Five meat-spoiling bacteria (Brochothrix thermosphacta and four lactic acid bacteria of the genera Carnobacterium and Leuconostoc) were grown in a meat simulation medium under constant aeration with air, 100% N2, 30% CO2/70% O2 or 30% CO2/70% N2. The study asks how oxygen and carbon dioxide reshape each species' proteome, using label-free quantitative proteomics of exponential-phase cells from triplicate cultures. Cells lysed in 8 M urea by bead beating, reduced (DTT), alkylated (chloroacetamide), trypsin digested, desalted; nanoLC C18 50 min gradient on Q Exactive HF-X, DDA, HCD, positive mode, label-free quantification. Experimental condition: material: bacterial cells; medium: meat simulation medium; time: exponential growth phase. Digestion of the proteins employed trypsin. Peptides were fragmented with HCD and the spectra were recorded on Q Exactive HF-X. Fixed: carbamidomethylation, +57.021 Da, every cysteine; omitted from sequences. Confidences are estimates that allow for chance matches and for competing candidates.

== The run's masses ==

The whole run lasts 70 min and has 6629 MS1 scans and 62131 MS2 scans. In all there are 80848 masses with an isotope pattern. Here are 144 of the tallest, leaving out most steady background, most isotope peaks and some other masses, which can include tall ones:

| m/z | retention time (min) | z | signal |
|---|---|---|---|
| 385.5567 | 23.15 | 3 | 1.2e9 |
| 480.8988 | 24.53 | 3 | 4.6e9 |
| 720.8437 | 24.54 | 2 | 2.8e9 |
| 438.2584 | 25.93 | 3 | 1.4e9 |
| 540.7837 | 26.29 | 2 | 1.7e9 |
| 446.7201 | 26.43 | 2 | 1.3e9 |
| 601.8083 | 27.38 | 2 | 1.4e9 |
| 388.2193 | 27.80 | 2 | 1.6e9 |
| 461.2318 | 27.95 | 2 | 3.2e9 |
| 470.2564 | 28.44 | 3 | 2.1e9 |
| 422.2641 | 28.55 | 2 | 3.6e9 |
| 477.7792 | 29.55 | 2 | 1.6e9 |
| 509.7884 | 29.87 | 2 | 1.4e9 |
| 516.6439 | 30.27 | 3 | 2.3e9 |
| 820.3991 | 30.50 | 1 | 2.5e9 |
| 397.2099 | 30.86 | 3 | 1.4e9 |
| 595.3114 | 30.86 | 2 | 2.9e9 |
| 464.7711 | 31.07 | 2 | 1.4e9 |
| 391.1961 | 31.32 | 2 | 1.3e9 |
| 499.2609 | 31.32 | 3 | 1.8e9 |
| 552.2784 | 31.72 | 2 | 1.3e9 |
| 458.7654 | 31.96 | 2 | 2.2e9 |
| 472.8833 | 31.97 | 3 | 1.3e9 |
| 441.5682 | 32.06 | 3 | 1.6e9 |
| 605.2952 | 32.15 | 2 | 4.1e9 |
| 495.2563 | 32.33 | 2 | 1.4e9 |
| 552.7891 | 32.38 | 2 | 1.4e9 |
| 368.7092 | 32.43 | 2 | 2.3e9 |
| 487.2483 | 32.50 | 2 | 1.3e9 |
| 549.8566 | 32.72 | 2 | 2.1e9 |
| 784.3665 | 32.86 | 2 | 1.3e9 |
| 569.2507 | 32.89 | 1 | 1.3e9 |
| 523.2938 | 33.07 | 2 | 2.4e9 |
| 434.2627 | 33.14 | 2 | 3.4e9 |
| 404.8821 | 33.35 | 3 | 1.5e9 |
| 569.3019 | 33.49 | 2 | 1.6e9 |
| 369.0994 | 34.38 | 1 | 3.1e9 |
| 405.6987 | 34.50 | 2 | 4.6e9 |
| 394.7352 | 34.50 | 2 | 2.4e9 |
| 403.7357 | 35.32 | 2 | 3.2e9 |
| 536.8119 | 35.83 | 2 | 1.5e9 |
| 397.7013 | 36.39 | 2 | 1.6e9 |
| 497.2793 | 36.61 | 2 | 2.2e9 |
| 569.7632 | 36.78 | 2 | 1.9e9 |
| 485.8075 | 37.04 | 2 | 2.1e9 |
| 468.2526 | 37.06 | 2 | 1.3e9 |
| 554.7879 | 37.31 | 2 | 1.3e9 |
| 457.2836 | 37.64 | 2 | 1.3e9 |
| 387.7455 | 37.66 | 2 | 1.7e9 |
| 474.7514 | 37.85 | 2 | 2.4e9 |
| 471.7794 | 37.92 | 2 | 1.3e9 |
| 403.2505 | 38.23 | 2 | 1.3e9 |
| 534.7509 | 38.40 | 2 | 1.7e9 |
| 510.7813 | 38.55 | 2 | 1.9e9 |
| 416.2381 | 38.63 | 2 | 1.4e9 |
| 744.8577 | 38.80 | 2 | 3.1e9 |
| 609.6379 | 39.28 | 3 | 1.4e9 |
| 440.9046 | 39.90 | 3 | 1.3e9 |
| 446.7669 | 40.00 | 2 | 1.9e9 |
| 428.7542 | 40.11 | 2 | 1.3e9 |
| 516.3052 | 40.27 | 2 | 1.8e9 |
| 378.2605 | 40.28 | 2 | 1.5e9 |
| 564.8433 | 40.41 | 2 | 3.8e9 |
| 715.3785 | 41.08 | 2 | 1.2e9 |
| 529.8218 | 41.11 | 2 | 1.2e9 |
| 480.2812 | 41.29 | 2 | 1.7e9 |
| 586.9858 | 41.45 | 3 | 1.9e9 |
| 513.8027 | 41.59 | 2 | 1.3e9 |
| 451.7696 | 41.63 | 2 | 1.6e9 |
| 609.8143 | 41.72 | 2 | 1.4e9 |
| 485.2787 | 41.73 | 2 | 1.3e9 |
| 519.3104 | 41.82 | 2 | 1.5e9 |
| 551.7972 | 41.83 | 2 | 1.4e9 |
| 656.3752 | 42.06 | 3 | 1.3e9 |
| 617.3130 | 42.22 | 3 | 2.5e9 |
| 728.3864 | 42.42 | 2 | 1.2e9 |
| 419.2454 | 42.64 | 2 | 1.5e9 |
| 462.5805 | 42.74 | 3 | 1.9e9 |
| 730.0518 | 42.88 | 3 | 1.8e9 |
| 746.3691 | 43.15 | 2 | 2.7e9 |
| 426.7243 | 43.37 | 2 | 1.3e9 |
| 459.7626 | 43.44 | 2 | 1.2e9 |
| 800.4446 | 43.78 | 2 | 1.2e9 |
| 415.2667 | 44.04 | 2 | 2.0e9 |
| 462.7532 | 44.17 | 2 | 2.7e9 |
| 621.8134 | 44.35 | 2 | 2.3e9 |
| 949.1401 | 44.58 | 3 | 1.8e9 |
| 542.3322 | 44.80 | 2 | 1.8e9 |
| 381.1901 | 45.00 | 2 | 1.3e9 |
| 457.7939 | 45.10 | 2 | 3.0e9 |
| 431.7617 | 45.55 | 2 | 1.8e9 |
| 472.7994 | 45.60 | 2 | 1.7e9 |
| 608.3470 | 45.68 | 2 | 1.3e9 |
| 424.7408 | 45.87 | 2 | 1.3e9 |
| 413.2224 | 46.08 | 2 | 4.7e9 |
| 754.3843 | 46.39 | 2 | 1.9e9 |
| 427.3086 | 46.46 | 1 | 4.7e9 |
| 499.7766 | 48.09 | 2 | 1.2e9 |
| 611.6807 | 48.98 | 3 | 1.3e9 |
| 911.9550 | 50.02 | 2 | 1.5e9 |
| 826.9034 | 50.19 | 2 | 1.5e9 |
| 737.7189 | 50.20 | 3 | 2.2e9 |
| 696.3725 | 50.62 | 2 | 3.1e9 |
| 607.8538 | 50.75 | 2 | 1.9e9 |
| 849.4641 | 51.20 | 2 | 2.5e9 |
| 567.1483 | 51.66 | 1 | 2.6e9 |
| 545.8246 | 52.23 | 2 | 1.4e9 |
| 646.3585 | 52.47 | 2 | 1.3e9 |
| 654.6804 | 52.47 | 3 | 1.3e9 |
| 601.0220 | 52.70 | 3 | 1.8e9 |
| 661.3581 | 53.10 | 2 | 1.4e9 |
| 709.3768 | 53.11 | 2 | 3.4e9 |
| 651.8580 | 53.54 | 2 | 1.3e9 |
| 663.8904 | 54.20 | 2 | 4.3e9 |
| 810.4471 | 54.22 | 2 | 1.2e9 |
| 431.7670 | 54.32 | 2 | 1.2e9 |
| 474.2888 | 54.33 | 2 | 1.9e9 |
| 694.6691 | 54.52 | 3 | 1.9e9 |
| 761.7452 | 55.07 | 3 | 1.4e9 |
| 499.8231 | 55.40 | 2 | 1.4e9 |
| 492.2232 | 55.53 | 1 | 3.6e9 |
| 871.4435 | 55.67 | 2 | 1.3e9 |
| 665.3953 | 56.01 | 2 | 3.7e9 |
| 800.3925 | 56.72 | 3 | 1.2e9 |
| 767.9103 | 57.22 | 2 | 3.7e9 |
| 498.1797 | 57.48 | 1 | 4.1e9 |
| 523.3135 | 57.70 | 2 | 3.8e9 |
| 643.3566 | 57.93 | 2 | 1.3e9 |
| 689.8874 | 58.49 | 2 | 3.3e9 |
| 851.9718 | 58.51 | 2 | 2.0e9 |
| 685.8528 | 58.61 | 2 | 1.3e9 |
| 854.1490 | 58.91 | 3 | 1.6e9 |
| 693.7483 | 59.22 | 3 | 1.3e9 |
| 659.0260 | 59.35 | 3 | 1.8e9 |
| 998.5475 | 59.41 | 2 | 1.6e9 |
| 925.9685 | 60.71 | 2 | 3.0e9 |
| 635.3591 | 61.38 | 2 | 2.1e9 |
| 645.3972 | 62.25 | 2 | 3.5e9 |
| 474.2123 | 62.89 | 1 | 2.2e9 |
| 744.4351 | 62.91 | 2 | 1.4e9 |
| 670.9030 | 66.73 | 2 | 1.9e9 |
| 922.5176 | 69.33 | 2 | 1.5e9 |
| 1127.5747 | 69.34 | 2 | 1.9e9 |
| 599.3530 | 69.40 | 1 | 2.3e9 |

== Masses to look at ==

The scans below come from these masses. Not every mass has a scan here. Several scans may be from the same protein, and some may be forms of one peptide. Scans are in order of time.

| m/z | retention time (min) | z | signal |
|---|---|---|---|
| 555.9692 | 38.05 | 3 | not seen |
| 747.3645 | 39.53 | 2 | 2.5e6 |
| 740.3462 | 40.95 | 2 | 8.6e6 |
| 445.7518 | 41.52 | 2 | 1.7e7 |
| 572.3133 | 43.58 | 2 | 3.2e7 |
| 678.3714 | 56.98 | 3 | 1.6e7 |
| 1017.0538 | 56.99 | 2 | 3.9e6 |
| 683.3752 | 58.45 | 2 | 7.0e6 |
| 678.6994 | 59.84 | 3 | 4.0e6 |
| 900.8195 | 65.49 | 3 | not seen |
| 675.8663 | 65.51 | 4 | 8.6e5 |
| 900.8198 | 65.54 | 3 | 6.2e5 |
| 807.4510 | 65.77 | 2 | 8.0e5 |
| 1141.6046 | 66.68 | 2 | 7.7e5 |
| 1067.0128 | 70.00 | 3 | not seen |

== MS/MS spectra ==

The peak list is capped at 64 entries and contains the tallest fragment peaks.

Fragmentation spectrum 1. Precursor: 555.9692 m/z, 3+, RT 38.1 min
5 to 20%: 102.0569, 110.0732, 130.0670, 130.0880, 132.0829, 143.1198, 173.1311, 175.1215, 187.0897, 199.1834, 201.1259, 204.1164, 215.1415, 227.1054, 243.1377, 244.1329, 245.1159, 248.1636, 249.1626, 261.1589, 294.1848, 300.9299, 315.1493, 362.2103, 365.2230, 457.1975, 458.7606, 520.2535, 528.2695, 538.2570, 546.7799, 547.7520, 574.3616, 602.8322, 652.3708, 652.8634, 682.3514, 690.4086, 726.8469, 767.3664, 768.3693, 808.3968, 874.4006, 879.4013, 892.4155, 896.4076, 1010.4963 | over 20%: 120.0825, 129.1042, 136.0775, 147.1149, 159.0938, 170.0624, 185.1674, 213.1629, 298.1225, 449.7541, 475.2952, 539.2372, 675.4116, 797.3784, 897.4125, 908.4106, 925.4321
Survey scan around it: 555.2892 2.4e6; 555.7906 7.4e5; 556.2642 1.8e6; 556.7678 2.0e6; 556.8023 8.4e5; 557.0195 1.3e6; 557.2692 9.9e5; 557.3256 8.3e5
Best candidate: KPEYTEGSVTVLTNK
Match probability: 99%
Protein: Alpha/beta hydrolase (RAK27_09730, A0AAW9JUJ6)
Assigned peaks: 129.1042 y1-H2O, 147.1149 y1, 675.4116 y6, 136.0775 imm. Y, 475.2952 y4, 244.1329 y2-NH3, 130.0880 y1-NH3, 892.4155 b8, 362.2103 y3, 538.2570 b10-NH3 2+, 574.3616 y5, 874.4006 b8-H2O, 102.0569 imm. E, 261.1589 y2
Likely co-fragmented peptide: WQDSTEAFK (2+, m/z 556.26): 294.1848 y2, 315.1493 b2, 365.2230 y3, 682.3514 y6, 797.3784 y7, 925.4321 y8

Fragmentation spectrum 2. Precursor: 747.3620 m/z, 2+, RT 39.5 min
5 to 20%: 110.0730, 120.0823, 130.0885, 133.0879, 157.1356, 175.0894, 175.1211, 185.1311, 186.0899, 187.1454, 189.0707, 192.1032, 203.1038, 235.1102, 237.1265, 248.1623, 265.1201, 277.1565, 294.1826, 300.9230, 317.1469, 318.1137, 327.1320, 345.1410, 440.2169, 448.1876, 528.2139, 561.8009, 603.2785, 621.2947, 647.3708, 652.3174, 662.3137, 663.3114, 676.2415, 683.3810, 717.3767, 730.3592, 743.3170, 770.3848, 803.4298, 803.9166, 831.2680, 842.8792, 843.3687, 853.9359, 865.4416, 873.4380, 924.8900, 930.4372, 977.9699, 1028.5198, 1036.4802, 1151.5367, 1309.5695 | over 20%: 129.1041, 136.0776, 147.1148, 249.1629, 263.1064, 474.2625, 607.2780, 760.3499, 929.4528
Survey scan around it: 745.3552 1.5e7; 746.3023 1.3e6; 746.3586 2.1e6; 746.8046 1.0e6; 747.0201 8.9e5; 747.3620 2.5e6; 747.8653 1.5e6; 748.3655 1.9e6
Best candidate: LAGTDYLPNCQNK
Match probability: 90%
Protein: LD-carboxypeptidase (RAK27_04395, A0AAW9JYW6)
Assigned peaks: 760.3499 y6, 136.0776 imm. Y, 129.1041 y1-H2O, 147.1148 y1, 185.1311 b2, 873.4380 y7, 157.1356 a2, 621.2947 b6, 1151.5367 y9, 130.0885 y1-NH3, 603.2785 b6-H2O, 440.2169 b5-H2O, 743.3170 y6-NH3

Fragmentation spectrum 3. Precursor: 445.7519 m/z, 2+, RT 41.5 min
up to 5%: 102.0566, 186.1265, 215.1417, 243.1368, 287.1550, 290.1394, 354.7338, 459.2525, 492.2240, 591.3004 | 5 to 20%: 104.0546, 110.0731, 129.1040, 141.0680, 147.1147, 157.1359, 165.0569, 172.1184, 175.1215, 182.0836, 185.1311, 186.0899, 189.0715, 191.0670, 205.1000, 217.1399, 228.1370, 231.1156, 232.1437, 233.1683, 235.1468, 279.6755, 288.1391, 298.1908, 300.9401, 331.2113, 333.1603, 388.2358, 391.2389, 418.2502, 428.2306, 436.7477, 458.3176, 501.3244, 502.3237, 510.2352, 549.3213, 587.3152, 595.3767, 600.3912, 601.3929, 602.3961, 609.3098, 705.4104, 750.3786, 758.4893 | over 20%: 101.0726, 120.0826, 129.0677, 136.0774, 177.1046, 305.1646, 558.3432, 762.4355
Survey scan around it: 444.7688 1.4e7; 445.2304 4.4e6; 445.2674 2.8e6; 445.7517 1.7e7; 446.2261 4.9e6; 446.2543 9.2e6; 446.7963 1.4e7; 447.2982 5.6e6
Best candidate: GAGFINVGR
Match probability: 99%
Protein: Phosphoglycerate dehydrogenase (RAK27_02710, A0AAW9JXY9)
Assigned peaks: 558.3432 y5, 762.4355 y7, 120.0826 imm. F, 305.1646 a4, 177.1046 internal GF-CO, 101.0726 a2, 129.0677 b2, 186.0899 b3, 705.4104 y6, 232.1437 y2, 175.1215 y1, 331.2113 y3, 428.2306 b5-H2O, 333.1603 b4, 205.1000 internal GF, 279.6755 y5 2+, 436.7477 p-H2O 2+, 228.1370 internal IN
Likely co-fragmented peptide: MGVVLAAAR (2+, m/z 444.27): 189.0715 b2, 288.1391 b3, 388.2358 y4, 501.3244 y5, 600.3912 y6

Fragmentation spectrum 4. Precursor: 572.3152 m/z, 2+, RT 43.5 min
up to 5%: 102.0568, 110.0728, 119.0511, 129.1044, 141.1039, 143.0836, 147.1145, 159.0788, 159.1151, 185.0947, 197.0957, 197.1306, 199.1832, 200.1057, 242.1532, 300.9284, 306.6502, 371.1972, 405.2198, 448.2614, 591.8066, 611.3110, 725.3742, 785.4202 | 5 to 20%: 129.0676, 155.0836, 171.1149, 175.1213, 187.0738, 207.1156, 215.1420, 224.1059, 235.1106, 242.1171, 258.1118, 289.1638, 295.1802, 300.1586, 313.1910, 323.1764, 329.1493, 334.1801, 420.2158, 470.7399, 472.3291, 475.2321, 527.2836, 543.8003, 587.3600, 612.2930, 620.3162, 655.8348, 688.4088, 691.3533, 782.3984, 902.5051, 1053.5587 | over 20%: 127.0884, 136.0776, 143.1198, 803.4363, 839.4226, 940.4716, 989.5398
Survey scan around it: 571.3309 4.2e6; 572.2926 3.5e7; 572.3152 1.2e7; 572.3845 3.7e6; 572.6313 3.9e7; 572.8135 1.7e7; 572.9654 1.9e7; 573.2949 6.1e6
Best candidate: GPSVDTDALIR
Match probability: 90%
Protein: Phosphoglycerate dehydrogenase (RAK27_02710, A0AAW9JXY9)
Assigned peaks: 803.4363 y7, 127.0884 a2, 989.5398 y9, 242.1171 b3, 155.0836 b2, 688.4088 y6, 902.5051 y8, 224.1059 b3-H2O, 472.3291 y4, 175.1213 y1, 323.1764 b4-H2O, 587.3600 y5, 543.8003 y10 2+, 300.1586 internal DAL, 785.4202 y7-H2O
Likely co-fragmented peptide: GLYAAGELTGGLHGENR (3+, m/z 572.30): 171.1149 b2, 289.1638 y2, 334.1801 b3, 405.2198 b4, 475.2321 y4, 612.2930 y5, 725.3742 y6, 782.3984 y7, 839.4226 y8, 940.4716 y9, 1053.5587 y10

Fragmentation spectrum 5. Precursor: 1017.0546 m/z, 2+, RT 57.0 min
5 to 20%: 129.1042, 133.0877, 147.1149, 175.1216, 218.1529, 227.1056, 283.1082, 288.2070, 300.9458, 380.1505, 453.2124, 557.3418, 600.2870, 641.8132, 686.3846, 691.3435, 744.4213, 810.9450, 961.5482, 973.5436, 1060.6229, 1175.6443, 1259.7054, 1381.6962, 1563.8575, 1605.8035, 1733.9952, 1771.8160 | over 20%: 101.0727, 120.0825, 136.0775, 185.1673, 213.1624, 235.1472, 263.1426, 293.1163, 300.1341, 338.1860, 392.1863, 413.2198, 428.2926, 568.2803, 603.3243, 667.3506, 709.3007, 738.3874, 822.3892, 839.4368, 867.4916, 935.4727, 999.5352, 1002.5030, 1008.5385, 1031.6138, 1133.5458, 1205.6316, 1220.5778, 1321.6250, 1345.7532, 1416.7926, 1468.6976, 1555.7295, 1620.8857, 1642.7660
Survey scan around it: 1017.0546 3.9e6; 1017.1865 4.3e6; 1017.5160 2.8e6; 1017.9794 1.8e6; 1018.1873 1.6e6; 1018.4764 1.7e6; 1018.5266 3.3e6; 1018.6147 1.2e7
Best candidate: NGQIGFAGLDVFKEEPLAK
Match probability: 99%
Protein: Phosphoglycerate dehydrogenase (RAK27_02710, A0AAW9JXY9)
Assigned peaks: 300.1341 b3, 428.2926 y4, 1620.8857 y15, 1345.7532 y12, 120.0825 imm. F, 101.0727 imm. Q, 1416.7926 y13, 1008.5385 p-NH3 2+, 413.2198 b4, 867.4916 y16 2+, 283.1082 b3-NH3, 1175.6443 y10, 218.1529 y2, 810.9450 y15 2+, 961.5482 y8, 147.1149 y1, 1060.6229 y9, 1605.8035 b15, 1563.8575 y14, 129.1042 y1-H2O, 600.2870 b6-NH3, 686.3846 y6, 557.3418 y5, 453.2124 b5-NH3

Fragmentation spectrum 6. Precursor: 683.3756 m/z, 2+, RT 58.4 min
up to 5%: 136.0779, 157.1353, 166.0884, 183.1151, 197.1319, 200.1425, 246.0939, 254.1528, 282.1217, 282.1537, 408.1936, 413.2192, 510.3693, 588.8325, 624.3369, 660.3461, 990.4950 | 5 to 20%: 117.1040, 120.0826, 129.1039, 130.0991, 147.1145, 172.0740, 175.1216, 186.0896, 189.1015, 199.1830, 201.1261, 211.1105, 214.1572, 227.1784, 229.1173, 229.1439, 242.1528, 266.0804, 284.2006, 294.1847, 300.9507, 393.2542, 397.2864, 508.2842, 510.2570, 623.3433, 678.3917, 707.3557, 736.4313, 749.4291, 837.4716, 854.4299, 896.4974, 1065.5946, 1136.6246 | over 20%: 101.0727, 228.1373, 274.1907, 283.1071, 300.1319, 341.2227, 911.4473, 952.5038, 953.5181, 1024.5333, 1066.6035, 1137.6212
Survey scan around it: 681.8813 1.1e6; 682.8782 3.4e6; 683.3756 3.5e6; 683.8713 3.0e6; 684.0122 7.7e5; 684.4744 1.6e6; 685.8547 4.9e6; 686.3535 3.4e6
Compared with scan 5, the neutral mass is about 667.36 Da lighter. The peaks in common include scan 5's b3, b4 and y1. Moved by the same mass: that scan's y8 to 294.1847 (y2 here), y9 to 393.2542 (y3 here), y10 to 508.2842 (y4 here), y12 to 678.3917 (y6 here), y13 to 749.4291 (y7 here).
Best candidate: NGQIGFAGLDVFK
Match probability: 90%
Protein: Phosphoglycerate dehydrogenase (RAK27_02710, A0AAW9JXY9)
Assigned peaks: 953.5181 y9, 300.1319 b3, 101.0727 imm. Q, 1066.6035 y10, 283.1071 b3-NH3, 749.4291 y7, 678.3917 y6, 120.0826 imm. F, 294.1847 y2, 129.1039 y1-H2O, 896.4974 y8, 172.0740 b2, 147.1145 y1, 393.2542 y3, 508.2842 y4, 242.1528 internal AGL, 413.2192 b4, 282.1217 b3-H2O, 588.8325 y11-H2O 2+

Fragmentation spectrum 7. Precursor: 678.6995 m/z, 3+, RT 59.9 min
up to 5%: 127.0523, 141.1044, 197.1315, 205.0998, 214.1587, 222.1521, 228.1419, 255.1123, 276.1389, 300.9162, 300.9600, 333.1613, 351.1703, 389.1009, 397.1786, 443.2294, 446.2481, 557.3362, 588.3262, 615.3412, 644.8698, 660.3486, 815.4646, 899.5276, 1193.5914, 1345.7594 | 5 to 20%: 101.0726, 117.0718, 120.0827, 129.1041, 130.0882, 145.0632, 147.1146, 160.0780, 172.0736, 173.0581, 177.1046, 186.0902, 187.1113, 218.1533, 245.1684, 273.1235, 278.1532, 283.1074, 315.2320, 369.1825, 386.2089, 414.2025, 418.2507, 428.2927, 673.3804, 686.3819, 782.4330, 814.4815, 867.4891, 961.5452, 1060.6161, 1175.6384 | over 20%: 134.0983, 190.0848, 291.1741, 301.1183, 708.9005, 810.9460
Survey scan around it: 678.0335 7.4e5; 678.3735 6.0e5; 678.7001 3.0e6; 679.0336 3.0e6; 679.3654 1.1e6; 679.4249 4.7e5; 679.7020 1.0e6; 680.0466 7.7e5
Relative to scan 5, this peptide measures about 0.98 Da heavier. Recurring here: that scan's y5, y6, y8, y9, y10, y12, y15 2+ and y16 2+. Shifted by that mass: scan 5's b3 to 301.1183, b4 to 414.2025.
Best candidate: N(deam)GQIGFAGLDVFKEEPLAK
Match probability: 95%
Protein: Phosphoglycerate dehydrogenase (RAK27_02710, A0AAW9JXY9)
Assigned peaks: 810.9460 y15 2+, 301.1183 b3, 708.9005 y13 2+, 867.4891 y16 2+, 283.1074 b3-H2O, 782.4330 y14 2+, 428.2927 y4, 673.3804 y12 2+, 173.0581 b2, 961.5452 y8, 120.0827 imm. F, 147.1146 y1, 218.1533 y2, 1175.6384 y10, 130.0882 y1-NH3, 101.0726 imm. Q, 129.1041 y1-H2O, 273.1235 a3, 414.2025 b4, 177.1046 internal GF-CO, 386.2089 a4, 1060.6161 y9, 145.0632 a2, 814.4815 y7, 686.3819 y6, 186.0902 internal GQ, 588.3262 y10 2+, 333.1613 internal GFAG, 205.0998 internal GF, 276.1389 internal GFA, 557.3362 y5, 446.2481 internal QIGF, 1345.7594 y12, 397.1786 b4-NH3, 644.8698 y11 2+

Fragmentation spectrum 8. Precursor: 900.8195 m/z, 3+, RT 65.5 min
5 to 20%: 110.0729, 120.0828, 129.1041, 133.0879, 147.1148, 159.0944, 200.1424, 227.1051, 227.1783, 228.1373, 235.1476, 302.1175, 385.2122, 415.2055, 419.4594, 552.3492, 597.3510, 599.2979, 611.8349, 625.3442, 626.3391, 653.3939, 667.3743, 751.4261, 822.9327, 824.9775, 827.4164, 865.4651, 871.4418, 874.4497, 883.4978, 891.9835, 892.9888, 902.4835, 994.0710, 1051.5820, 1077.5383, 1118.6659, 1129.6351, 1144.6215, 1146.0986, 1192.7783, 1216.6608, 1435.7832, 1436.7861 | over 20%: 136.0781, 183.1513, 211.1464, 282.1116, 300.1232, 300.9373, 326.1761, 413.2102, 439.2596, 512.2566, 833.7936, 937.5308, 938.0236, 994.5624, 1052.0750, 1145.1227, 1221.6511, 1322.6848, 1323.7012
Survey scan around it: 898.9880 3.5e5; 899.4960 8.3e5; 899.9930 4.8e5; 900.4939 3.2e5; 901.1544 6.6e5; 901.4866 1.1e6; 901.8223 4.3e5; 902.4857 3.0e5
Best candidate: DSPLWDLPEVLITPHISGVAEHFK
Match probability: 90%
Protein: Phosphoglycerate dehydrogenase (RAK27_02710, A0AAW9JXY9)
Assigned peaks: 937.5308 y17 2+, 282.1116 b3-H2O, 1221.6511 y11, 512.2566 internal PLWD, 413.2102 b4, 1052.0750 y19 2+ iso1, 300.1232 b3, 326.1761 internal DLP, 439.2596 internal LPEV, 1322.6848 y12, 653.3939 internal PEVLIT, 385.2122 y7-H2O 2+, 1436.7861 y13 iso1, 159.0944 imm. W, 874.4497 y8, 120.0828 imm. F, 1051.5820 y19 2+, 599.2979 b5, 625.3442 internal PLWDL, 1144.6215 y20 2+, 552.3492 internal PEVLI, 827.4164 b7, 147.1148 y1, 129.1041 y1-H2O, 994.0710 y18 2+, 1435.7832 y13, 228.1373 internal GVA, 110.0729 imm. H, 415.2055 internal LWD

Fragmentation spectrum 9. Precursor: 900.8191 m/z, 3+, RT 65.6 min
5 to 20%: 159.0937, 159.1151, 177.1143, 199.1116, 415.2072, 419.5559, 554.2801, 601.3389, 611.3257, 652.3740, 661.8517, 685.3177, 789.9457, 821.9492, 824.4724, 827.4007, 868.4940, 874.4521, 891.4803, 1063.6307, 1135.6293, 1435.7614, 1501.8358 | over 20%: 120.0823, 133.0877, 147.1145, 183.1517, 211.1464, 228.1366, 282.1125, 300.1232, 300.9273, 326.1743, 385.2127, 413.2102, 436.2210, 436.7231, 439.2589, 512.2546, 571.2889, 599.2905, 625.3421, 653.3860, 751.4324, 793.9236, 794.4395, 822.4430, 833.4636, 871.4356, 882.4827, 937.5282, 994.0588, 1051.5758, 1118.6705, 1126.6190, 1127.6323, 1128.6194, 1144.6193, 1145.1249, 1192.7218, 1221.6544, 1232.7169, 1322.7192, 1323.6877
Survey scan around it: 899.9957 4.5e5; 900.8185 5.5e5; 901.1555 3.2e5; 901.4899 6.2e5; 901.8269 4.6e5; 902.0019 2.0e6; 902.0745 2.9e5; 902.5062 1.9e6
Same precursor as scan 8 and at about the same time. Shared peaks include scan 8's y1, y8, y11, y13, y17 2+, y18 2+, y19 2+ and y20 2+.
Best candidate: DSPLWDLPEVLITPHISGVAEHFK
Match probability: 90%
Protein: Phosphoglycerate dehydrogenase (RAK27_02710, A0AAW9JXY9)
Assigned peaks: 937.5282 y17 2+, 1221.6544 y11, 282.1125 b3-H2O, 1145.1249 y20 2+ iso1, 413.2102 b4, 512.2546 internal PLWD, 1322.7192 y12, 1051.5758 y19 2+, 994.0588 y18 2+, 326.1743 internal DLP, 300.1232 b3, 1144.6193 y20 2+, 833.4636 y22 3+, 228.1366 internal GVA, 625.3421 internal PLWDL, 385.2127 y7-H2O 2+, 147.1145 y1, 599.2905 b5, 439.2589 internal LPEV, 120.0823 imm. F, 874.4521 y8, 554.2801 y10-NH3 2+, 827.4007 b7, 1435.7614 y13, 611.3257 y11 2+, 824.4724 y15 2+, 159.0937 imm. W, 661.8517 y12 2+, 1135.6293 y20-H2O 2+

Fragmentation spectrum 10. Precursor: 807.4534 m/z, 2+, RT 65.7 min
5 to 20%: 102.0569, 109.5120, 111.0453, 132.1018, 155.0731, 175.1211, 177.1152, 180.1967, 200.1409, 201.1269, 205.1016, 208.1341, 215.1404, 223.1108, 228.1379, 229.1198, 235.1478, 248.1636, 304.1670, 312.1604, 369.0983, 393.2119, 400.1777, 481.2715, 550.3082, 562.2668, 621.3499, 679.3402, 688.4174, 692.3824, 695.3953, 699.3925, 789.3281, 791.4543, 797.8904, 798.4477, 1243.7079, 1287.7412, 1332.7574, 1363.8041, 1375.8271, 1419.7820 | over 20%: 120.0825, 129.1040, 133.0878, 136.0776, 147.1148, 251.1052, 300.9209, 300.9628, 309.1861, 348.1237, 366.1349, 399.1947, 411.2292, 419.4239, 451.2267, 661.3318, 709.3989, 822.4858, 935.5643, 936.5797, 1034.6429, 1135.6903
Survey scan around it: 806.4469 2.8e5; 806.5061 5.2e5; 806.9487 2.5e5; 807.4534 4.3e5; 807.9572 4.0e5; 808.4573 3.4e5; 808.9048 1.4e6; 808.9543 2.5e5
Best candidate: YSDLTVILNALYTK
Match probability: 99%
Protein: LD-carboxypeptidase (RAK27_04395, A0AAW9JYW6)
Assigned peaks: 136.0776 imm. Y, 935.5643 y8, 366.1349 b3, 1135.6903 y10, 1034.6429 y9, 822.4858 y7, 411.2292 y3, 709.3989 y6, 348.1237 b3-H2O, 147.1148 y1, 661.3318 b6-H2O, 129.1040 y1-H2O, 251.1052 b2, 248.1636 y2, 201.1269 internal TV, 1363.8041 y12, 223.1108 a2, 679.3402 b6, 215.1404 internal LT, 798.4477 p-H2O 2+, 228.1379 internal LN, 200.1409 internal LN-CO, 229.1198 internal DL

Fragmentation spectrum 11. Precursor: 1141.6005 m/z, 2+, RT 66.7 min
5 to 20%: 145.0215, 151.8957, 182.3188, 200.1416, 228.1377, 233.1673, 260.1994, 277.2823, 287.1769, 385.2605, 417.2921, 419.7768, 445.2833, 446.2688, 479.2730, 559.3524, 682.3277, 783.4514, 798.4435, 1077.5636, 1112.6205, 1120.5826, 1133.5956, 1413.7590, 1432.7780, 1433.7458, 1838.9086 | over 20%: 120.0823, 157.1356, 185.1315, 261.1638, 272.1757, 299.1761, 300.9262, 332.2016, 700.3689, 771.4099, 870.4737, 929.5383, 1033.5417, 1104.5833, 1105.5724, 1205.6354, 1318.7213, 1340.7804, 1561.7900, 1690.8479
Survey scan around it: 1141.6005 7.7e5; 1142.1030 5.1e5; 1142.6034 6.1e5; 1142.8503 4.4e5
Best candidate: LFAIFEENLTAYVAGEELPR
Match probability: 99%
Protein: Phosphoglycerate dehydrogenase (RAK27_02710, A0AAW9JXY9)
Assigned peaks: 332.2016 b3, 1205.6354 y11, 771.4099 y7, 1033.5417 y9, 1104.5833 y10, 261.1638 b2, 272.1757 y2, 870.4737 y8, 700.3689 y6, 185.1315 internal AI, 1561.7900 y14, 1690.8479 y15, 120.0823 imm. F, 157.1356 internal AI-CO, 1318.7213 y12, 385.2605 y3, 445.2833 b4, 1432.7780 y13, 479.2730 internal FAIF, 233.1673 a2, 1077.5636 b9, 417.2921 a4, 228.1377 internal NL, 200.1416 internal NL-CO

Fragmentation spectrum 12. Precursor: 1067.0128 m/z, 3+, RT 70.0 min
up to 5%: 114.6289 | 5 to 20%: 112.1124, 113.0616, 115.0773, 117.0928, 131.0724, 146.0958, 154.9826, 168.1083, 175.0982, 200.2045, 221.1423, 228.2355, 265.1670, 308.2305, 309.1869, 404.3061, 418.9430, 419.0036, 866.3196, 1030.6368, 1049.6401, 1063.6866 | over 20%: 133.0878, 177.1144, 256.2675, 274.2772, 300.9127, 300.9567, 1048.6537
Best candidate: no peptide assigned

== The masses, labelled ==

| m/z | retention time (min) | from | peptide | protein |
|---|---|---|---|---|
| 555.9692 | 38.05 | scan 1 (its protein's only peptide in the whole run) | KPEYTEGSVTVLTNK | Alpha/beta hydrolase (A0AAW9JUJ6) (rests on one peptide) |
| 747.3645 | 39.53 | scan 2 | LAGTDYLPNCQNK | LD-carboxypeptidase (A0AAW9JYW6) |
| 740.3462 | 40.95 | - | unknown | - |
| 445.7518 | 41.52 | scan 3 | GAGFINVGR | Phosphoglycerate dehydrogenase (A0AAW9JXY9) |
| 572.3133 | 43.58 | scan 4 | GPSVDTDALIR | Phosphoglycerate dehydrogenase (A0AAW9JXY9) |
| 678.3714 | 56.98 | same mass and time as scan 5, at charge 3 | NGQIGFAGLDVFKEEPLAK | Phosphoglycerate dehydrogenase (A0AAW9JXY9) |
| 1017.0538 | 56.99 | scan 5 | NGQIGFAGLDVFKEEPLAK | Phosphoglycerate dehydrogenase (A0AAW9JXY9) |
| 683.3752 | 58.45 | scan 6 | NGQIGFAGLDVFK | Phosphoglycerate dehydrogenase (A0AAW9JXY9) |
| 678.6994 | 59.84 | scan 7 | N(deam)GQIGFAGLDVFKEEPLAK | Phosphoglycerate dehydrogenase (A0AAW9JXY9) |
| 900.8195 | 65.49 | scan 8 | DSPLWDLPEVLITPHISGVAEHFK | Phosphoglycerate dehydrogenase (A0AAW9JXY9) |
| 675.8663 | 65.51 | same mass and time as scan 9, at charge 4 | DSPLWDLPEVLITPHISGVAEHFK | Phosphoglycerate dehydrogenase (A0AAW9JXY9) |
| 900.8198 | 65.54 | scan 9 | DSPLWDLPEVLITPHISGVAEHFK | Phosphoglycerate dehydrogenase (A0AAW9JXY9) |
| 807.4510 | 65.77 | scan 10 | YSDLTVILNALYTK | LD-carboxypeptidase (A0AAW9JYW6) |
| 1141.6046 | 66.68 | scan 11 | LFAIFEENLTAYVAGEELPR | Phosphoglycerate dehydrogenase (A0AAW9JXY9) |
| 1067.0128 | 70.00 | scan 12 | unknown | - |

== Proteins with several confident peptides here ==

- Scans 2 and 10: 2 peptides of LD-carboxypeptidase (RAK27_04395, A0AAW9JYW6). These scans cover residues 108-121 and 189-201 of its 304 residues.
- Scans 3, 4, 5, 6, 7, 8, 9 and 11: 6 peptides of Phosphoglycerate dehydrogenase (RAK27_02710, A0AAW9JXY9). These scans cover residues 224-243, 247-289 and 292-311 of its 320 residues.